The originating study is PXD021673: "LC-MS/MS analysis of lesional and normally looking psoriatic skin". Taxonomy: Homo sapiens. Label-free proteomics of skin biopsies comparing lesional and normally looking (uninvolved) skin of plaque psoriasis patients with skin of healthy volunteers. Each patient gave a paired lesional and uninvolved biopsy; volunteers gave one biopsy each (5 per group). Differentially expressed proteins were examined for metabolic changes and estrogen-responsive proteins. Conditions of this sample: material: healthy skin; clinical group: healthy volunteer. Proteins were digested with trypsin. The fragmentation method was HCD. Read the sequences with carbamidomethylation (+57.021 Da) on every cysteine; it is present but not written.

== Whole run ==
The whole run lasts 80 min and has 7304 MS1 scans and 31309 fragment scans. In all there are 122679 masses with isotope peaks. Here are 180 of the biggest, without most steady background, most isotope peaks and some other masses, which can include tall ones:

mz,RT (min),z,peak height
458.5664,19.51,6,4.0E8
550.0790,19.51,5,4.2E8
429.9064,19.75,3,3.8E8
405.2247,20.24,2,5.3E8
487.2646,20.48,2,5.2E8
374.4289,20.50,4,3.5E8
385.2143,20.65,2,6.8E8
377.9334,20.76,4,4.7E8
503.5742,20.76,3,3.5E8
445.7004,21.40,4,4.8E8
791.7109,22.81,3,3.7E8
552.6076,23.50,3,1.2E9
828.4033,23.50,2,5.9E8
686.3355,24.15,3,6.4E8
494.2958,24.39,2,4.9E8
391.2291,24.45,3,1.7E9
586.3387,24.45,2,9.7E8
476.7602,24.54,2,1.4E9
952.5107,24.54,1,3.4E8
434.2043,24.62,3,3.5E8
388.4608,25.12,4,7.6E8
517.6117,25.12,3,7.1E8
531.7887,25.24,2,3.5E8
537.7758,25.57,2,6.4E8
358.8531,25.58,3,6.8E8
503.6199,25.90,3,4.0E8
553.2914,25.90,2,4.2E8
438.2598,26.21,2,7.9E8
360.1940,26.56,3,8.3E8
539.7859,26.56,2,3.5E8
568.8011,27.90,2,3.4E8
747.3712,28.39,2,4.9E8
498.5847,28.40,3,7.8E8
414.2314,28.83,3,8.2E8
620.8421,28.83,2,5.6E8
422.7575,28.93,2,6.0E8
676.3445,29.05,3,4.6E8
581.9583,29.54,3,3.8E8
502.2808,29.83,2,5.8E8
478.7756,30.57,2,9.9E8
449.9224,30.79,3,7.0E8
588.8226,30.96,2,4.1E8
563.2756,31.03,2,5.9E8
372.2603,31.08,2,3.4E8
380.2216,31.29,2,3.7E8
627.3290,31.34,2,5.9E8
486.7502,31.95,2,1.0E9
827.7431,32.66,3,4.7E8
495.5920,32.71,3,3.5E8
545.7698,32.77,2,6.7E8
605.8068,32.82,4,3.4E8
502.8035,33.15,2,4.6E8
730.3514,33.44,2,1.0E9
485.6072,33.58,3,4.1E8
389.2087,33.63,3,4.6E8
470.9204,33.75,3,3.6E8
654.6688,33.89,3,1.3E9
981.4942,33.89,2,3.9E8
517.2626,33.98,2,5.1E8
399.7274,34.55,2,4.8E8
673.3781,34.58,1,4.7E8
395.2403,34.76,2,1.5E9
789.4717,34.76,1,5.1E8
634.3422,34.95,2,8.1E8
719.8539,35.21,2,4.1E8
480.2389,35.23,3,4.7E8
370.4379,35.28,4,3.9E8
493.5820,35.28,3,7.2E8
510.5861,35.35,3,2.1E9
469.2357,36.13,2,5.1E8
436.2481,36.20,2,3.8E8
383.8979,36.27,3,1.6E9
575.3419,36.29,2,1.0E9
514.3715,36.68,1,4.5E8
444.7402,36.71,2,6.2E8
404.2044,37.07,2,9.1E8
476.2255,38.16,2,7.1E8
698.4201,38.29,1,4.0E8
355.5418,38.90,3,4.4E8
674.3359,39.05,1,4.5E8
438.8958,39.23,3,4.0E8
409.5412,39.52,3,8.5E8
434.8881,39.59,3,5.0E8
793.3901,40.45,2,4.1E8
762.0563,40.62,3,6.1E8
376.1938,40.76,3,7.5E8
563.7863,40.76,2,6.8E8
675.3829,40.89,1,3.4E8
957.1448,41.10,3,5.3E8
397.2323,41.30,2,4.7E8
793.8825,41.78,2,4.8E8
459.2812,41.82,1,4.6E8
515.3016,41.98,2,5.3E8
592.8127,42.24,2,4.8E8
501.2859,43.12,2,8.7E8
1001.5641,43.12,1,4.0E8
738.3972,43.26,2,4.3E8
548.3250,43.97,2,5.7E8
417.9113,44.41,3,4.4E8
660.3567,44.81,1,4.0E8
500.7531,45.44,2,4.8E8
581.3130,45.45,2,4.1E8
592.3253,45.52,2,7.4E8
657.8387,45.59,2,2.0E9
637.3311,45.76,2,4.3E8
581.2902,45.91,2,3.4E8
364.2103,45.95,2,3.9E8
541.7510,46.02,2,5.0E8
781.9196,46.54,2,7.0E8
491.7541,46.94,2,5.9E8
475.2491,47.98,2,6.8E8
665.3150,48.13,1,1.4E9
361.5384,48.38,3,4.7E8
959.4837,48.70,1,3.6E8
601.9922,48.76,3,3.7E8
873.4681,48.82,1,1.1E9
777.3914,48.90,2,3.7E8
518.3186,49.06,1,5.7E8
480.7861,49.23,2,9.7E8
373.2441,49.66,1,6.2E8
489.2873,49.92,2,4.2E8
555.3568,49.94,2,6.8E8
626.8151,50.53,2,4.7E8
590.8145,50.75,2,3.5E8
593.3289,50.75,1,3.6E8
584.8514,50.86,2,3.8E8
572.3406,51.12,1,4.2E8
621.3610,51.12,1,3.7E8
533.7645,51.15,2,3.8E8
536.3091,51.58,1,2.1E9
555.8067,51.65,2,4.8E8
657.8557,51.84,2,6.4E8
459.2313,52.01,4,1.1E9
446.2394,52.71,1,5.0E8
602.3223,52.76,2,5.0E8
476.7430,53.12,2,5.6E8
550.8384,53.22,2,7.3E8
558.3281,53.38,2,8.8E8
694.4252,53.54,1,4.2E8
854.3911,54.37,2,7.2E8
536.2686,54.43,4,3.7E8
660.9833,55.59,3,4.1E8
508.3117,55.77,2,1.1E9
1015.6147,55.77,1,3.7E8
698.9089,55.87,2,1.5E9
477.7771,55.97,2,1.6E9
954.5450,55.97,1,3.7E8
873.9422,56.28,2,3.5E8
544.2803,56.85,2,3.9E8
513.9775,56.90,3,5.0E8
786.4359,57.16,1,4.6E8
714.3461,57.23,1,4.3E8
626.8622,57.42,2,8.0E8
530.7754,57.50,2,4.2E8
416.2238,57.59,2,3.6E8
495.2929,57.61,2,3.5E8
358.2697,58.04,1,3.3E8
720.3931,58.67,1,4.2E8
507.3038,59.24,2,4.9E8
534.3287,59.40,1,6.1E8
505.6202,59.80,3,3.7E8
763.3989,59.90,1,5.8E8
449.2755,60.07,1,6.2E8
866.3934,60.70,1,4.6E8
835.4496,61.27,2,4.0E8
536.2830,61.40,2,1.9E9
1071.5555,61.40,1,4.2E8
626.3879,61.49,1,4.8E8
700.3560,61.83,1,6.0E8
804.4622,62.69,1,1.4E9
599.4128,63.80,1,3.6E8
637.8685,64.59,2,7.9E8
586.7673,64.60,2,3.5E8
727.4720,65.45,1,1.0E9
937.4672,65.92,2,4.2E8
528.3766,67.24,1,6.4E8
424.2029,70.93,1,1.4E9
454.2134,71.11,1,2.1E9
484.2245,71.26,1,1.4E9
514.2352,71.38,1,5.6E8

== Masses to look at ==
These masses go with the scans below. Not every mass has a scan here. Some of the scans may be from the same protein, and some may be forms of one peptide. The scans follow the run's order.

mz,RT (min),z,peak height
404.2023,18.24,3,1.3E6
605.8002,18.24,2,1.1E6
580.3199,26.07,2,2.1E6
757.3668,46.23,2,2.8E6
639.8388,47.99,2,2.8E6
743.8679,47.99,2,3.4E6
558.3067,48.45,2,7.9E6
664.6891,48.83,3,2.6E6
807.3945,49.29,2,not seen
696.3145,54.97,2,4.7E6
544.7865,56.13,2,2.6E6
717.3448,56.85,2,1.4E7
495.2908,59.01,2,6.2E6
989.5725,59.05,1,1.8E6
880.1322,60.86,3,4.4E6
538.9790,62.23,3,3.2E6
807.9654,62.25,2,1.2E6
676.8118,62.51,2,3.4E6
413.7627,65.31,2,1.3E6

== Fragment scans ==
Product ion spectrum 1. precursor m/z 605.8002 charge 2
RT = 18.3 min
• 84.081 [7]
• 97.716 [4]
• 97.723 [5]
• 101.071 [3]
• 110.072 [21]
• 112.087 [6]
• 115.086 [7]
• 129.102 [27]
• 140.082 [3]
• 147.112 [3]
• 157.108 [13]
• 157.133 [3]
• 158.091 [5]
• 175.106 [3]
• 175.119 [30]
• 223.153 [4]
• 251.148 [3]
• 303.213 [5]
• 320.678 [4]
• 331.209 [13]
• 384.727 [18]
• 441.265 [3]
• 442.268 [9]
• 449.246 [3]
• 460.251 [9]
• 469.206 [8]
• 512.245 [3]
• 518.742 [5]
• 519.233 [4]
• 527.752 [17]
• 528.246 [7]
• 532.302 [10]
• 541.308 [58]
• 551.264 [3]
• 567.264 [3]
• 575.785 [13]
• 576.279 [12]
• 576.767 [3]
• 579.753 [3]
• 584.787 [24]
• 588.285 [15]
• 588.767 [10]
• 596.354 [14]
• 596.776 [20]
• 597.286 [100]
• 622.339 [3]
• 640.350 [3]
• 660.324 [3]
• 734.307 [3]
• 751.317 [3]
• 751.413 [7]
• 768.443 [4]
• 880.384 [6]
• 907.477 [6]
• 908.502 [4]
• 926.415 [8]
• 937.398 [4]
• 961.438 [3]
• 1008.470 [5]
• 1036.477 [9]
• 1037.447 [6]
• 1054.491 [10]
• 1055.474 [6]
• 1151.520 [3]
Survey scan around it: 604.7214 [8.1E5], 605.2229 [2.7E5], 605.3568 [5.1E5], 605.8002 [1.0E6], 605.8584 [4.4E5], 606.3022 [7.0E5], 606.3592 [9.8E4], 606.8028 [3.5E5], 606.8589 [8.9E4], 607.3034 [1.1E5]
Matched peaks: 175.12 -> y1, 331.21 -> y3, 460.25 -> y4, 660.32 -> y6, 926.42 -> y8, 1054.49 -> y9, 527.75 -> y9++, 551.26 -> b4, 880.38 -> b7, 937.40 -> b8, 469.21 -> b8++, 1036.48 -> b9, 518.74 -> b9++, 157.11 -> y1-H2O, 158.09 -> y1-NH3, 1037.45 -> y9-NH3, 519.23 -> y9-NH3++, 734.31 -> b6-NH3, 597.29 -> parent-NH3++, 101.07 -> imm Q, 110.07 -> imm H, 112.09 -> imm R-NH3
Rank 1: RQHEAEEGVR
Reliability: very high, 99%
From: Plectin (PLEC, Q15149)

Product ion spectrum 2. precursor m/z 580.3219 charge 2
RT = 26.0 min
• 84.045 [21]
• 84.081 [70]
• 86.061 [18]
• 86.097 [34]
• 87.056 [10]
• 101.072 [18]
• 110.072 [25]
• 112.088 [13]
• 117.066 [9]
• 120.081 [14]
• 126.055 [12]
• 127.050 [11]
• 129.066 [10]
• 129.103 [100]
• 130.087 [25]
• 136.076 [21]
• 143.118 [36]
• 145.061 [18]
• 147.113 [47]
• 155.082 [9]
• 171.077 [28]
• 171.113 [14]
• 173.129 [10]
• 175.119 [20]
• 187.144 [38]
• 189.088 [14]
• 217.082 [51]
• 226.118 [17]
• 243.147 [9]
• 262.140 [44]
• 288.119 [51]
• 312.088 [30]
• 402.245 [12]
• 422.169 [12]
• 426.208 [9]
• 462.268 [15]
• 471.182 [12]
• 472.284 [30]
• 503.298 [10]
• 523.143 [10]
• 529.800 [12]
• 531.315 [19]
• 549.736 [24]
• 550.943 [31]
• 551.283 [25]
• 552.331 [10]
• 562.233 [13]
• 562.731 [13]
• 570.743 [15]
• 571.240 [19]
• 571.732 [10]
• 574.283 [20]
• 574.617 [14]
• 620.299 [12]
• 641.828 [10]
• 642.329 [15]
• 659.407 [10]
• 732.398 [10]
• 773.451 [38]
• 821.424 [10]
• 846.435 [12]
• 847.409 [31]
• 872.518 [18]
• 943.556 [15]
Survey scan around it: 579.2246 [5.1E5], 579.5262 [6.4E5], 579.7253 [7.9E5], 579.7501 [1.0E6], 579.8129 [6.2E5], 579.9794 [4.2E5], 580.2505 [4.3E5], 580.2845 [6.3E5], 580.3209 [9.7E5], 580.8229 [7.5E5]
Matched peaks: 147.11 -> y1, 262.14 -> y2, 531.32 -> y5, 659.41 -> y6, 773.45 -> y7, 872.52 -> y8, 943.56 -> y9, 472.28 -> y9++, 529.80 -> y10++, 217.08 -> b2, 288.12 -> b3, 129.10 -> y1-H2O, 130.09 -> y1-NH3, 189.09 -> a2, 84.08 -> imm K-NH3, 86.10 -> imm L/I, 87.06 -> imm N
Rank 1: TDAVNKGLVDK
Reliability: very high, 99%
From: Plectin (PLEC, Q15149)

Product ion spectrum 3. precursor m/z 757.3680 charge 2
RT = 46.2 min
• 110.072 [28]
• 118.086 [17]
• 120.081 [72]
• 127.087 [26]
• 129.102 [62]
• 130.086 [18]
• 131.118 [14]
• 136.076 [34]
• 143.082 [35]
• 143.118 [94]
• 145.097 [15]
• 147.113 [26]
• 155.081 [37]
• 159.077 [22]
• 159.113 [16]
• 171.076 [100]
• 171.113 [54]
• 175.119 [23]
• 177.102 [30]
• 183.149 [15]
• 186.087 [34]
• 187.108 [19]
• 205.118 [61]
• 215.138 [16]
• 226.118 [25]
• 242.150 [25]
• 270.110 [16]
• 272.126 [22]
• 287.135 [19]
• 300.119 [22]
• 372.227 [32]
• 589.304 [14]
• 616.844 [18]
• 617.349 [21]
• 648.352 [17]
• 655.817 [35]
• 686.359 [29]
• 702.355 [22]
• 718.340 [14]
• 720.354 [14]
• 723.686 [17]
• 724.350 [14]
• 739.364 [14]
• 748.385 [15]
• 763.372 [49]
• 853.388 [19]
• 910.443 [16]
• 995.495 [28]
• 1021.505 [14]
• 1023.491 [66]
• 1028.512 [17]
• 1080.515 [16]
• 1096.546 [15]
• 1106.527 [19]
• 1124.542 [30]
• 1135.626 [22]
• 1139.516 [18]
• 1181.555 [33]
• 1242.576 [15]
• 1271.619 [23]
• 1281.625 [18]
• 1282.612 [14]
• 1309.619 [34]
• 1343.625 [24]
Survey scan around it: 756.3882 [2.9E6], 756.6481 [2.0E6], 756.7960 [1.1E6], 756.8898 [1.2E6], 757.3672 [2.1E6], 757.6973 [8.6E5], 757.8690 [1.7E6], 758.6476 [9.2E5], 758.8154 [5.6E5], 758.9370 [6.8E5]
Matched peaks: 118.09 -> y1, 205.12 -> y2, 1242.58 -> y11, 1343.63 -> y12, 171.11 -> b2, 648.35 -> b6, 763.37 -> b7, 1023.49 -> b9, 1124.54 -> b10, 1181.56 -> b11, 1309.62 -> b12, 187.11 -> y2-H2O, 1106.53 -> b10-H2O, 143.12 -> a2, 995.50 -> a9, 1096.55 -> a10, 1281.63 -> a12, 287.14 -> internal TGQ, 136.08 -> imm Y
Rank 1: AVTGYRDPYTGQSV
Reliability: very high, 99%
From: Plectin (PLEC, Q15149)

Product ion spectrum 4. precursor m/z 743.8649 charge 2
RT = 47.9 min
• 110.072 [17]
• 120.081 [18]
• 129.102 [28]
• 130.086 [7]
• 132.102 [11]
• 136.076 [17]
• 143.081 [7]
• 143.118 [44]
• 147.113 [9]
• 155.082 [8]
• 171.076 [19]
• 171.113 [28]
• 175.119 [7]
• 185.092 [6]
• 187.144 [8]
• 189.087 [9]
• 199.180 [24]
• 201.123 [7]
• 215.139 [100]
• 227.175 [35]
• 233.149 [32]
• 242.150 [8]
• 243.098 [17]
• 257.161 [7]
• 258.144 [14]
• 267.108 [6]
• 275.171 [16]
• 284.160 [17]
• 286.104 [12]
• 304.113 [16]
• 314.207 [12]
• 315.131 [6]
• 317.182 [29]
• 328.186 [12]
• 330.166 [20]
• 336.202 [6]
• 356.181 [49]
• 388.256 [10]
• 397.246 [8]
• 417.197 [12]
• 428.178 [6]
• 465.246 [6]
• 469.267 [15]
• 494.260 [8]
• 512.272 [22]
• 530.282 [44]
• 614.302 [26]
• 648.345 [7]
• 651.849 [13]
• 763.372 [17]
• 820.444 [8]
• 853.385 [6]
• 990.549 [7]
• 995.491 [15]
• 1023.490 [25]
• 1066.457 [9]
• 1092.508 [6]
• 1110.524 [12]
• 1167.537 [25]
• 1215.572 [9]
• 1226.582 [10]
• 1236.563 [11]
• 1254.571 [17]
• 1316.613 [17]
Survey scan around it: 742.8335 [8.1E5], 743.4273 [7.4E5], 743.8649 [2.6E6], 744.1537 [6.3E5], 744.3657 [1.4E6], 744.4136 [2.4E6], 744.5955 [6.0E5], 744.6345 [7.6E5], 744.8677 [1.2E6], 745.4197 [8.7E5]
Matched peaks: 132.10 -> y1, 233.15 -> y2, 995.49 -> y9, 1215.57 -> y11, 1316.61 -> y12, 171.11 -> b2, 648.35 -> b6, 763.37 -> b7, 1023.49 -> b9, 1110.52 -> b10, 1167.54 -> b11, 1254.57 -> b12, 215.14 -> y2-H2O, 1092.51 -> b10-H2O, 1236.56 -> b12-H2O, 143.12 -> a2, 1226.58 -> a12, 258.14 -> internal VTG, 136.08 -> imm Y
Rank 1: AVTGYRDPYSGSTI
Reliability: very high, 99%
From: Plectin (PLEC, Q15149)

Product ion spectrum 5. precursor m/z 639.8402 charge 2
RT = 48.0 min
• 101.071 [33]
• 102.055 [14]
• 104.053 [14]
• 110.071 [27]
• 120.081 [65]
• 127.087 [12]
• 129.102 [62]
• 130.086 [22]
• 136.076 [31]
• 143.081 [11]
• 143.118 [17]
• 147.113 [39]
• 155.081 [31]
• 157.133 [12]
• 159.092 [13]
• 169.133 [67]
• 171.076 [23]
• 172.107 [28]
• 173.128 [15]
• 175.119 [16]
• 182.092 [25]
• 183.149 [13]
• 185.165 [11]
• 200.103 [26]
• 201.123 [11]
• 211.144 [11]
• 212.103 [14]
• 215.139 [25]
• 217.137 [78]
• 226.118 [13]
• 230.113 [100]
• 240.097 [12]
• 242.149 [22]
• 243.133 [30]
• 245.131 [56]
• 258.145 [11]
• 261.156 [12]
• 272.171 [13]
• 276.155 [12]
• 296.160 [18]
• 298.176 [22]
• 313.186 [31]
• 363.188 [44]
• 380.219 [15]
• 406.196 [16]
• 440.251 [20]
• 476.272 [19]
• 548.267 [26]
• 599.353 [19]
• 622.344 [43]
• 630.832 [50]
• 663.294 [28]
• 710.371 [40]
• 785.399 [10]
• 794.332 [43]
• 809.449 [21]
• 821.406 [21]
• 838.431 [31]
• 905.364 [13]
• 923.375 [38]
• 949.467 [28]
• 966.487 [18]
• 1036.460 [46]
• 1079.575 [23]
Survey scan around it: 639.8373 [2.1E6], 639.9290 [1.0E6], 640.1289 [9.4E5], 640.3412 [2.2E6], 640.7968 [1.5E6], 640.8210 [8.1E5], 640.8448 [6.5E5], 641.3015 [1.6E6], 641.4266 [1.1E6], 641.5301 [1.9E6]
Matched peaks: 147.11 -> y1, 276.16 -> y2, 363.19 -> y3, 476.27 -> y4, 710.37 -> y6, 838.43 -> y7, 966.49 -> y8, 1079.58 -> y9, 200.10 -> b2, 313.19 -> b3, 129.10 -> y1-H2O, 130.09 -> y1-NH3, 258.15 -> y2-H2O, 821.41 -> y7-NH3, 949.47 -> y8-NH3, 182.09 -> b2-H2O, 296.16 -> b3-NH3, 785.40 -> b7-H2O, 101.07 -> a1, 172.11 -> a2, 630.83 -> parent-H2O++, 102.06 -> imm E, 120.08 -> imm F
Rank 1: QALQQSFLSEK
Reliability: very high, 99%
From: Plectin (PLEC, Q15149)

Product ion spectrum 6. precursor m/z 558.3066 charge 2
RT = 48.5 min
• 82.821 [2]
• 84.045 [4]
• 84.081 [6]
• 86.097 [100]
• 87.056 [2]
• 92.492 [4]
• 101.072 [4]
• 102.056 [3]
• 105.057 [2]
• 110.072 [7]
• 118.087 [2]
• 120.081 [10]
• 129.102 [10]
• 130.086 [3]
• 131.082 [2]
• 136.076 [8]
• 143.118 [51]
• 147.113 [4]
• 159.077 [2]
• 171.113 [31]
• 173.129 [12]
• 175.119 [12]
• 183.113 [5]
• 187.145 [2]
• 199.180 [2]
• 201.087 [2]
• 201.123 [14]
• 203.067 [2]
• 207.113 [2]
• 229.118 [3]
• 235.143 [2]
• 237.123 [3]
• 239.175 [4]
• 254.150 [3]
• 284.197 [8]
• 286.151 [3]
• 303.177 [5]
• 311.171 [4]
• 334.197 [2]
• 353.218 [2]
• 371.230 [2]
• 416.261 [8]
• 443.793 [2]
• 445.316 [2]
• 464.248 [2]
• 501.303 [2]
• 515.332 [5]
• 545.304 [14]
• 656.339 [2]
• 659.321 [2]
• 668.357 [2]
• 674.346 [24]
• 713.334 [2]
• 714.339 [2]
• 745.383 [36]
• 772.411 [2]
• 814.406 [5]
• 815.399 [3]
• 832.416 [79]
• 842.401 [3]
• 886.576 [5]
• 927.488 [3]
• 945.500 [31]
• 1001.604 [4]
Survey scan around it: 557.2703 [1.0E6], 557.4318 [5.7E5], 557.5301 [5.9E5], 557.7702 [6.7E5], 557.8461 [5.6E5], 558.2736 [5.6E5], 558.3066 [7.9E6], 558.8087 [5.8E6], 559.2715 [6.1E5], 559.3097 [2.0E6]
Matched peaks: 175.12 -> y1, 303.18 -> y2, 416.26 -> y3, 545.30 -> y4, 674.35 -> y5, 745.38 -> y6, 832.42 -> y7, 945.50 -> y8, 171.11 -> b2, 284.20 -> b3, 371.23 -> b4, 286.15 -> y2-NH3, 656.34 -> y5-H2O, 814.41 -> y7-H2O, 927.49 -> y8-H2O, 464.25 -> y8-H2O++, 353.22 -> b4-H2O, 143.12 -> a2, 131.08 -> internal SA-CO, 159.08 -> internal SA, 173.13 -> internal LS-CO, 183.11 -> internal LS-H2O, 201.09 -> internal AE, 201.12 -> internal LS, 84.05 -> imm E-H2O, 86.10 -> imm L/I, 101.07 -> imm Q, 102.06 -> imm E
Rank 1: GILSAEELQR
Reliability: very high, 99%
From: Plectin (PLEC, Q15149)

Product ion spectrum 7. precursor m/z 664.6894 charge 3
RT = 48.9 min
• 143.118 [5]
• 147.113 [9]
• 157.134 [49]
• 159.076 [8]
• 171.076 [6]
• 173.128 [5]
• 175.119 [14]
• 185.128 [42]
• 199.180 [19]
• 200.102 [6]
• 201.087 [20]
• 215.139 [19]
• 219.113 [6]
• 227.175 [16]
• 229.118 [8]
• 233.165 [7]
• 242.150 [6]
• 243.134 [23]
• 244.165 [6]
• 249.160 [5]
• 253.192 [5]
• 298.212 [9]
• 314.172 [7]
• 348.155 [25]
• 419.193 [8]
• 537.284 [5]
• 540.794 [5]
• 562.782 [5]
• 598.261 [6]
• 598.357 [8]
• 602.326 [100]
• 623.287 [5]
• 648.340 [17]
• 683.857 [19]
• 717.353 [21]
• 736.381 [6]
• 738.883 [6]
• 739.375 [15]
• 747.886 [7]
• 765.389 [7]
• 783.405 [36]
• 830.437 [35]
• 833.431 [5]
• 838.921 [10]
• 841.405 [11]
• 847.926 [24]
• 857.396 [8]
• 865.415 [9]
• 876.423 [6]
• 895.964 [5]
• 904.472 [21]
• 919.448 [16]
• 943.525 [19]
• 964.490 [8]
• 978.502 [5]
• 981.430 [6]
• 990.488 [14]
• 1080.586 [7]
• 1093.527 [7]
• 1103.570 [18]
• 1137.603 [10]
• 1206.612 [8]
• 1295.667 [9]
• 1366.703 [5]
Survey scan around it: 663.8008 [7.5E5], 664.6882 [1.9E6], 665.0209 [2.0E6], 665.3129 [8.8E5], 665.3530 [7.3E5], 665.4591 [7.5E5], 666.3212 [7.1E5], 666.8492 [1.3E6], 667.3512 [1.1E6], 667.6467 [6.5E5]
Matched peaks: 175.12 -> y1, 602.33 -> y6, 717.35 -> y7, 830.44 -> y8, 943.53 -> y9, 1080.59 -> y10, 540.79 -> y10++, 1137.60 -> y11, 1295.67 -> y13, 648.34 -> y13++, 1366.70 -> y14, 683.86 -> y14++, 747.89 -> y15++, 783.41 -> y16++, 847.93 -> y17++, 904.47 -> y18++, 185.13 -> b2, 298.21 -> b3, 738.88 -> y15-H2O++, 739.38 -> y15-NH3++, 838.92 -> y17-H2O++, 895.96 -> y18-NH3++, 157.13 -> a2, 159.08 -> internal GT, 199.18 -> internal LL-CO, 200.10 -> internal AQ, 201.09 -> internal EA, 215.14 -> internal LE-CO, 227.18 -> internal LL, 229.12 -> internal ID, 243.13 -> internal LE, 314.17 -> internal LEA
Rank 1: ALLEAQAGTGHIIDPATSAR
Reliability: very high, 99%
From: Plectin (PLEC, Q15149)

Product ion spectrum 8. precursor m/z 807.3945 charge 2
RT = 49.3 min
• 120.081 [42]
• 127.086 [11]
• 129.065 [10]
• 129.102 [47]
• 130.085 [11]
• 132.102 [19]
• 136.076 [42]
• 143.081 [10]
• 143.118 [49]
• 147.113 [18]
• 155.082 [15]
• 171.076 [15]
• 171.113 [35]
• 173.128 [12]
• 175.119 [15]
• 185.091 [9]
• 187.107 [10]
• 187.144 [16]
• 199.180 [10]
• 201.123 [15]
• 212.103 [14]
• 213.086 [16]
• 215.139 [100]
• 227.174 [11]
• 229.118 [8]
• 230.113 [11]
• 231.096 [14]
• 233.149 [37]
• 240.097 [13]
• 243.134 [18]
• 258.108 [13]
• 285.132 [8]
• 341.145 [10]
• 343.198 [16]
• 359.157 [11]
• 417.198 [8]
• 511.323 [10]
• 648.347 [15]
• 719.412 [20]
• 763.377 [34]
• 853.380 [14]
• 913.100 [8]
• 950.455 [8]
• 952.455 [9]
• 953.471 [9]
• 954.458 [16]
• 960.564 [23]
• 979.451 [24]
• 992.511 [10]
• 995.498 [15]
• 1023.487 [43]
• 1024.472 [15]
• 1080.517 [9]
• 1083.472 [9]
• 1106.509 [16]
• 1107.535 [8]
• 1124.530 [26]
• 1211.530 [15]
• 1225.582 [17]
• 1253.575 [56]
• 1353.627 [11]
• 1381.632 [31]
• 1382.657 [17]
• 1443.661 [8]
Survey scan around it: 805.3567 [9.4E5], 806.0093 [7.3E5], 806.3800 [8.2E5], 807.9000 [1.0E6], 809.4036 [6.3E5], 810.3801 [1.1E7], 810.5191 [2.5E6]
Matched peaks: 132.10 -> y1, 233.15 -> y2, 1443.66 -> y12, 171.11 -> b2, 648.35 -> b6, 763.38 -> b7, 1023.49 -> b9, 1124.53 -> b10, 1253.58 -> b11, 1381.63 -> b12, 215.14 -> y2-H2O, 343.20 -> y3-H2O, 1106.51 -> b10-H2O, 143.12 -> a2, 995.50 -> a9, 1225.58 -> a11, 173.13 -> internal VT-CO, 185.09 -> internal DP-CO, 201.12 -> internal VT, 212.10 -> internal QT-H2O, 213.09 -> internal DP, 230.11 -> internal QT, 231.10 -> internal TE, 240.10 -> internal EQ-H2O, 258.11 -> internal EQ, 341.15 -> internal TEQ-H2O, 359.16 -> internal TEQ, 136.08 -> imm Y
Rank 1: AVTGYRDPYTEQTI
Reliability: very high, 99%
From: Plectin (PLEC, Q15149)

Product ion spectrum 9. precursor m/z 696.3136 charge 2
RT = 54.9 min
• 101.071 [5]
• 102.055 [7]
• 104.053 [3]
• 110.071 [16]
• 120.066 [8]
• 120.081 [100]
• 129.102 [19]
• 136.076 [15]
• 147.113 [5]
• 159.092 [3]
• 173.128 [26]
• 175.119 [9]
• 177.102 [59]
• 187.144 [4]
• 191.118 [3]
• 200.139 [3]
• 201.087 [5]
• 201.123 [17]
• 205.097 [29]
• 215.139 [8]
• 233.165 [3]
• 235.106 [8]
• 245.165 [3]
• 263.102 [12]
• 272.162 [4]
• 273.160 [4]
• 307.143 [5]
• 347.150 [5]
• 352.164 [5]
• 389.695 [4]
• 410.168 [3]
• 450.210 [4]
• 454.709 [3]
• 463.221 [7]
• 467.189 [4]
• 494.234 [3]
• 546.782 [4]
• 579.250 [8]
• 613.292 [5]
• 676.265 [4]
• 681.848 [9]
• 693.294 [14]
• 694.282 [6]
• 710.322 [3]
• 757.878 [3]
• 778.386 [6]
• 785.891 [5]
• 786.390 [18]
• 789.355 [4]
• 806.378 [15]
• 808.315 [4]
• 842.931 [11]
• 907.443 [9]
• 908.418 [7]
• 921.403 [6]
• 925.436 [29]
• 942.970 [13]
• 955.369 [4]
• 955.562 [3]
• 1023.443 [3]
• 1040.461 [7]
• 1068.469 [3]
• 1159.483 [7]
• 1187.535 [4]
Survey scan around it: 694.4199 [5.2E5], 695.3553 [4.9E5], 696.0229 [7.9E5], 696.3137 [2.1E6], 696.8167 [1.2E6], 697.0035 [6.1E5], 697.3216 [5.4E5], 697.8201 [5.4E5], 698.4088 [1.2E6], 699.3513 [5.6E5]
Matched peaks: 120.07 -> y1, 613.29 -> y5, 925.44 -> y8, 463.22 -> y8++, 1040.46 -> y9, 1187.54 -> y10, 205.10 -> b2, 352.16 -> b3, 467.19 -> b4, 1159.48 -> b10, 102.06 -> y1-H2O, 215.14 -> y2-H2O, 908.42 -> y8-NH3, 454.71 -> y8-NH3++, 1023.44 -> y9-NH3, 177.10 -> a2, 235.11 -> internal FD-CO, 263.10 -> internal FD, 410.17 -> internal FFD, 450.21 -> internal PNTH, 494.23 -> internal HENL, 579.25 -> internal PNTHE, 693.29 -> internal PNTHEN, 110.07 -> imm H, 120.08 -> imm F
Rank 1: GFFDPNTHENLT
Reliability: very high, 99%
From: Plectin (PLEC, Q15149) (or a close relative)

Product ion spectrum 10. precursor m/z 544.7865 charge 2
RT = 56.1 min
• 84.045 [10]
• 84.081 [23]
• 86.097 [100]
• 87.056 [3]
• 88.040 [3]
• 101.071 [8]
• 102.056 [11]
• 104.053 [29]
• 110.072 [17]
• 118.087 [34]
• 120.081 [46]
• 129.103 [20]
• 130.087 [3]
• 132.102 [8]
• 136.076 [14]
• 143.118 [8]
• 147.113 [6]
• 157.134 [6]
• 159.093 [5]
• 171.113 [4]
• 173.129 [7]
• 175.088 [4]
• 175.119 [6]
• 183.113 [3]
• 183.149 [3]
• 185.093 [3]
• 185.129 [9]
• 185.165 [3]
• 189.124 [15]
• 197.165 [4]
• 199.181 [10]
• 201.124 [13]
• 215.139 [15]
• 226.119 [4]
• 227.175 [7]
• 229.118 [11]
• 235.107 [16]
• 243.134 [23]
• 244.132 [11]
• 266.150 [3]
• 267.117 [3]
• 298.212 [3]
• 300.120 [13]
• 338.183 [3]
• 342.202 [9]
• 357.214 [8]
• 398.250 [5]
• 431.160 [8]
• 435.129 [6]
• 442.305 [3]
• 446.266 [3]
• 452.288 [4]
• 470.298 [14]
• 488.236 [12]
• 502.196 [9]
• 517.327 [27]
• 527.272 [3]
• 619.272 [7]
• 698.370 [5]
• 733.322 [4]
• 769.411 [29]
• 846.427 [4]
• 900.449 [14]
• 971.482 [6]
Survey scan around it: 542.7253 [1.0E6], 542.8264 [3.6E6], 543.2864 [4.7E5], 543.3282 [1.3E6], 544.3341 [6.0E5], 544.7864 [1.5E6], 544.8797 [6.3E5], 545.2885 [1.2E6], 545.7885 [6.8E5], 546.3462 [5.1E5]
Matched peaks: 118.09 -> y1, 189.12 -> y2, 619.27 -> y6, 244.13 -> b2, 357.21 -> b3, 470.30 -> b4, 769.41 -> b7, 900.45 -> b8, 971.48 -> b9, 171.11 -> y2-H2O, 226.12 -> b2-H2O, 452.29 -> b4-H2O, 442.31 -> a4, 300.12 -> internal PSD, 342.20 -> internal DLL, 431.16 -> internal PSDM, 502.20 -> internal PSDMA, 84.08 -> imm K-NH3, 86.10 -> imm L/I, 88.04 -> imm D, 104.05 -> imm M
Rank 1: KDLLPSDMAV
Reliability: very high, 99%
From: Plectin (PLEC, Q15149)

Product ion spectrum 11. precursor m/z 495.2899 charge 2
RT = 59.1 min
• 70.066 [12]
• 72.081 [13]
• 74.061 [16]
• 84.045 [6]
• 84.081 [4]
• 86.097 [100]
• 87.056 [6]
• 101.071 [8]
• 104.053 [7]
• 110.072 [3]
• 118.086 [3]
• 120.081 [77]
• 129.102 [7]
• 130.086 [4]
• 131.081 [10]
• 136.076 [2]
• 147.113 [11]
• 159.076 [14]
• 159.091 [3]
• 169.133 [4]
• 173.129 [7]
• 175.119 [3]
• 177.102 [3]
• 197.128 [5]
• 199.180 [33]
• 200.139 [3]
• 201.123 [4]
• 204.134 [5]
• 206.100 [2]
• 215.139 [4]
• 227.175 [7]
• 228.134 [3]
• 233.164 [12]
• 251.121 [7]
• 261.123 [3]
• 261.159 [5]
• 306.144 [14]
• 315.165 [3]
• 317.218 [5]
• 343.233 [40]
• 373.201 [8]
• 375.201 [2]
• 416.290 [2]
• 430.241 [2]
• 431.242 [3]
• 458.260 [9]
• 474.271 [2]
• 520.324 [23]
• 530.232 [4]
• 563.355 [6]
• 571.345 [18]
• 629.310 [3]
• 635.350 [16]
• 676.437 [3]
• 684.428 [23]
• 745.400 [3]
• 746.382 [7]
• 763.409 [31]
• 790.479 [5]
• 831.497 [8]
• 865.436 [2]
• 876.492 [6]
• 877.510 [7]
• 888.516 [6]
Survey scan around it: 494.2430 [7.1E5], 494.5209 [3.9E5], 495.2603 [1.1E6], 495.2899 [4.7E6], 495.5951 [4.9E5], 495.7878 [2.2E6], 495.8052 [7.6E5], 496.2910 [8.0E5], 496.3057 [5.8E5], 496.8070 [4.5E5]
Matched peaks: 147.11 -> y1, 343.23 -> y3, 458.26 -> y4, 571.35 -> y5, 684.43 -> y6, 831.50 -> y7, 888.52 -> y8, 159.08 -> b2, 306.14 -> b3, 129.10 -> y1-H2O, 130.09 -> y1-NH3, 74.06 -> a1, 131.08 -> a2, 169.13 -> internal PV-CO, 197.13 -> internal PV, 199.18 -> internal LL-CO, 227.18 -> internal LL, 233.16 -> internal FL-CO, 261.16 -> internal FL, 70.07 -> imm P, 72.08 -> imm V, 84.08 -> imm K-NH3, 86.10 -> imm L/I, 120.08 -> imm F
Rank 1: TGFLLDPVK
Reliability: high, 90%
From: Plectin (PLEC, Q15149)

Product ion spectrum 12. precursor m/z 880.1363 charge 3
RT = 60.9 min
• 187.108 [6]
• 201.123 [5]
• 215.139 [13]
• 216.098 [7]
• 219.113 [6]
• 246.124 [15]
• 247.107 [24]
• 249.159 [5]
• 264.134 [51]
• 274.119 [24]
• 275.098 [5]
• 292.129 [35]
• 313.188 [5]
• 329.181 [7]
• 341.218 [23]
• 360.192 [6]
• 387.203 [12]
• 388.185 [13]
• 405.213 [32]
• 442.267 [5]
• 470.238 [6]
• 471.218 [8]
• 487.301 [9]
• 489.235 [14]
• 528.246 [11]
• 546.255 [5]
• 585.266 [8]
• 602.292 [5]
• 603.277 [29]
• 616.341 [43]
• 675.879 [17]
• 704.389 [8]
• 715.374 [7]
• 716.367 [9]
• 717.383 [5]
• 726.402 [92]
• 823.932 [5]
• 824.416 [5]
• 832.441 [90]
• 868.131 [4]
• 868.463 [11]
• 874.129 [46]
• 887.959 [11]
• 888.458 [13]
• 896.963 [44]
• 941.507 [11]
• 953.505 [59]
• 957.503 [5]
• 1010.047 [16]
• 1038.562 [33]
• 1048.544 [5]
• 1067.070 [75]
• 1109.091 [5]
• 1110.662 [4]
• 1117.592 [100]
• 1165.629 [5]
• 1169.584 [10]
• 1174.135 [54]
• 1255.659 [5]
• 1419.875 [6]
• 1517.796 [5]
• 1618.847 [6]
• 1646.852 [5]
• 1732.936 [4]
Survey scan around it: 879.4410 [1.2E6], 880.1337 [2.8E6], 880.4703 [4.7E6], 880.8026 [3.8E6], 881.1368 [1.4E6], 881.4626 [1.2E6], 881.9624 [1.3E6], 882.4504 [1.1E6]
Matched peaks: 487.30 -> y4, 616.34 -> y5, 941.51 -> y8, 675.88 -> y12++, 726.40 -> y13++, 832.44 -> y15++, 896.96 -> y16++, 953.51 -> y17++, 1010.05 -> y18++, 1038.56 -> y19++, 1067.07 -> y20++, 1117.59 -> y21++, 1174.14 -> y22++, 1255.66 -> y23++, 292.13 -> b2, 405.21 -> b3, 1646.85 -> y15-NH3, 823.93 -> y15-NH3++, 887.96 -> y16-H2O++, 888.46 -> y16-NH3++, 1165.63 -> y22-NH3++, 274.12 -> b2-H2O, 387.20 -> b3-H2O, 388.19 -> b3-NH3, 489.24 -> b4-NH3, 546.26 -> b5-NH3, 602.29 -> b6-H2O, 603.28 -> b6-NH3, 715.37 -> b7-H2O, 716.37 -> b7-NH3, 957.50 -> b9-H2O, 1169.58 -> b11-H2O, 264.13 -> a2, 874.13 -> parent-H2O+++, 215.14 -> internal LT, 216.10 -> internal TGG, 313.19 -> internal ALQ, 329.18 -> internal LTGG, 341.22 -> internal GGLI
Rank 1: QYLTGGLIEPDTPGRVPLDEALQR
Reliability: very high, 99%
From: Plectin (PLEC, Q15149)

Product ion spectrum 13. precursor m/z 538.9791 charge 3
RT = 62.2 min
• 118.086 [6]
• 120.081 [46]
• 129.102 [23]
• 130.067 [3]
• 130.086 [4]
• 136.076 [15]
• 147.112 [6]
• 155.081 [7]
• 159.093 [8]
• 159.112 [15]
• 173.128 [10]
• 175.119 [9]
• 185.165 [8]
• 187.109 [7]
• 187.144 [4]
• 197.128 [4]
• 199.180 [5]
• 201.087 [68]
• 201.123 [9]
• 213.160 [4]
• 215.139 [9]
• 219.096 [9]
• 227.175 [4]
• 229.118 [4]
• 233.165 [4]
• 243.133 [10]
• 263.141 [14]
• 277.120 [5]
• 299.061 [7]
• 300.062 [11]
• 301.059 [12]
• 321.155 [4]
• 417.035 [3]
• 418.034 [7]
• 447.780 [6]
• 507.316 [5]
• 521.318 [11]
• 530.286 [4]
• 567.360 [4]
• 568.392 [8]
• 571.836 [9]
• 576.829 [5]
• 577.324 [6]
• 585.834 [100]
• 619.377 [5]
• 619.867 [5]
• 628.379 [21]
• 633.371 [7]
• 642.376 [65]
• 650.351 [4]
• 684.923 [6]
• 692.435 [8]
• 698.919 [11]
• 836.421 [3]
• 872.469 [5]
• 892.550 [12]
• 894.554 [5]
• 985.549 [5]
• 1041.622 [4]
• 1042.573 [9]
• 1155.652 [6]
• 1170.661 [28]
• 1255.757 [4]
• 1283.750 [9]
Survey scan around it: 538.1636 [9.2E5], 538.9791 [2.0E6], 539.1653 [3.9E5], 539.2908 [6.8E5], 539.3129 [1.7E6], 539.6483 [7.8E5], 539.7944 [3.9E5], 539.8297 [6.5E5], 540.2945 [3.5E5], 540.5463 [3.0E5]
Matched peaks: 219.10 -> y2, 568.39 -> b5, 894.55 -> b9, 447.78 -> b9++, 1041.62 -> b10, 521.32 -> b10++, 1170.66 -> b11, 585.83 -> b11++, 1283.75 -> b12, 642.38 -> b12++, 698.92 -> b13++, 201.09 -> y2-H2O, 650.35 -> y12-NH3++, 576.83 -> b11-H2O++, 577.32 -> b11-NH3++, 633.37 -> b12-H2O++, 1255.76 -> a12, 155.08 -> internal PG, 199.18 -> internal II-CO, 215.14 -> internal EL-CO, 227.18 -> internal II, 243.13 -> internal EL, 277.12 -> internal FE, 120.08 -> imm F
Rank 1: KGIIRPGTAFELLEA
Reliability: high, 90%
From: Plectin (PLEC, Q15149)

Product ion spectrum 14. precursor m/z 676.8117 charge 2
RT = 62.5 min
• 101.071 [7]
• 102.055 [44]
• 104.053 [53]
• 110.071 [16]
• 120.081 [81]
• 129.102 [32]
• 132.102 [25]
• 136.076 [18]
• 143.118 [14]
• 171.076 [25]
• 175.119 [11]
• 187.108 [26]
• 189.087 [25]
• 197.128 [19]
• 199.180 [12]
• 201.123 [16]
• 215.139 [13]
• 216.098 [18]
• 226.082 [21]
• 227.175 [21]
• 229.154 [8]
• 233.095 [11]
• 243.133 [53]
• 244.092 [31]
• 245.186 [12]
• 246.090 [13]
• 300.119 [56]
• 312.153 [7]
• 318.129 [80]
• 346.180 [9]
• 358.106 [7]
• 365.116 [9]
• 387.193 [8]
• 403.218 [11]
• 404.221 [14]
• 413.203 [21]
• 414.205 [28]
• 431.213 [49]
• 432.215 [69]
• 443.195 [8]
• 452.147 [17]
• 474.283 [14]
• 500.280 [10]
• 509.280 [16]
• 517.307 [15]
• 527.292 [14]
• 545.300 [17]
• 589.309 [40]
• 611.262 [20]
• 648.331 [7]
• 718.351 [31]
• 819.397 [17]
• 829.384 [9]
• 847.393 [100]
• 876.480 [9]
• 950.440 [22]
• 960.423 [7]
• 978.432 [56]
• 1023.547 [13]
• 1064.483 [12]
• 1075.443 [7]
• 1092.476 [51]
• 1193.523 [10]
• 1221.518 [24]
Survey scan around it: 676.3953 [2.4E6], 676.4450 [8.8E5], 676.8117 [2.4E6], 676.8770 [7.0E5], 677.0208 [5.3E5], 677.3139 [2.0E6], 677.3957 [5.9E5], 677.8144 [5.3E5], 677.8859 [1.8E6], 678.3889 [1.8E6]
Matched peaks: 132.10 -> y1, 474.28 -> b4, 589.31 -> b5, 718.35 -> b6, 847.39 -> b7, 978.43 -> b8, 1092.48 -> b9, 1221.52 -> b10, 611.26 -> b10++, 243.13 -> y2-H2O, 829.38 -> b7-H2O, 960.42 -> b8-H2O, 1075.44 -> b9-NH3, 819.40 -> a7, 950.44 -> a8, 1064.48 -> a9, 1193.52 -> a10, 102.06 -> imm E, 104.05 -> imm M, 120.08 -> imm F
Rank 1: RGLFDEEMNEI
Reliability: very high, 99%
From: Plectin (PLEC, Q15149)

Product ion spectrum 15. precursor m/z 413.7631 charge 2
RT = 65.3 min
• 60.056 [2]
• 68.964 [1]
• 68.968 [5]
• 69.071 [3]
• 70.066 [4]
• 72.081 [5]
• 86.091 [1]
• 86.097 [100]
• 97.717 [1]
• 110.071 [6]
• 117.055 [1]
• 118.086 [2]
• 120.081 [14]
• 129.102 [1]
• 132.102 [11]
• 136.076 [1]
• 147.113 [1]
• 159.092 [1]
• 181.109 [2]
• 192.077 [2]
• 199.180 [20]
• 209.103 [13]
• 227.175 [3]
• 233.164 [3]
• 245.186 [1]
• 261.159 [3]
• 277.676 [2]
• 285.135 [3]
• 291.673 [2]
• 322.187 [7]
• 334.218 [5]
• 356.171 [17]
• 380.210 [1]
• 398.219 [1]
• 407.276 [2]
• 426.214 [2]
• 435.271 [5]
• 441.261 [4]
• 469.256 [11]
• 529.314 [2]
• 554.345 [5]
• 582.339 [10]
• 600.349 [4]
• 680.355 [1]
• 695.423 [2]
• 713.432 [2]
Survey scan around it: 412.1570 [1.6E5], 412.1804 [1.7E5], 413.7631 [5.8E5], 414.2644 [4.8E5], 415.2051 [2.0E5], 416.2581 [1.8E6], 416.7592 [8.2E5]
Matched peaks: 132.10 -> y1, 245.19 -> y2, 529.31 -> y4, 600.35 -> y5, 713.43 -> y6, 227.18 -> b2, 435.27 -> b4, 582.34 -> b5, 291.67 -> b5++, 695.42 -> b6, 199.18 -> a2, 407.28 -> a4, 554.35 -> a5, 181.11 -> internal AH-CO, 209.10 -> internal AH, 233.16 -> internal FL-CO, 261.16 -> internal FL, 285.14 -> internal HF, 322.19 -> internal IAH, 356.17 -> internal AHF, 398.22 -> internal HFL, 469.26 -> internal IAHF, 86.10 -> imm L/I, 110.07 -> imm H, 120.08 -> imm F
Rank 1: IIAHFLI
Reliability: very high, 98%
From: ATP-dependent DNA helicase Q1 (RECQL, P46063)

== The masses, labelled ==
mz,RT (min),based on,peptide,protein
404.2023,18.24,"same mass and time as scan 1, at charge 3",RQHEAEEGVR,PLEC
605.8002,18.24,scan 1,RQHEAEEGVR,PLEC
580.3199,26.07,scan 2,TDAVNKGLVDK,PLEC
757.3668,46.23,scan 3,AVTGYRDPYTGQSV,PLEC
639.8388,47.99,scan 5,QALQQSFLSEK,PLEC
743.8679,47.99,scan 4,AVTGYRDPYSGSTI,PLEC
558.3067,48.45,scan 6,GILSAEELQR,PLEC
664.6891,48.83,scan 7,ALLEAQAGTGHIIDPATSAR,PLEC
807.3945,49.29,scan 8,AVTGYRDPYTEQTI,PLEC
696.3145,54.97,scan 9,GFFDPNTHENLT,PLEC (or a close relative)
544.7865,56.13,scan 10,KDLLPSDMAV,PLEC
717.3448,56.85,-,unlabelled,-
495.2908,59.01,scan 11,TGFLLDPVK,PLEC
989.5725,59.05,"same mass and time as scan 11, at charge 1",TGFLLDPVK,PLEC
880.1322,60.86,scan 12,QYLTGGLIEPDTPGRVPLDEALQR,PLEC
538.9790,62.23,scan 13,KGIIRPGTAFELLEA,PLEC
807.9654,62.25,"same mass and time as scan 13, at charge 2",KGIIRPGTAFELLEA,PLEC
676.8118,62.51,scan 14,RGLFDEEMNEI,PLEC
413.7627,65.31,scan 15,IIAHFLI,RECQL

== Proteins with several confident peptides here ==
- Scans 1, 2, 3, 4, 5, 6, 7, 8, 9, 10, 11, 12, 13 and 14: 14 peptides of Plectin (PLEC, Q15149). These scans cover residues 2626-2636, 2695-2704, 2799-2808, 2989-3000, 3183-3212, 3238-3251, 3569-3582, 3867-3875, 3904-3917, 4092-4106, 4206-4216, 4470-4480 and 4528-4551 of its 4684 residues. 1 of the peptides could also come from a close relative.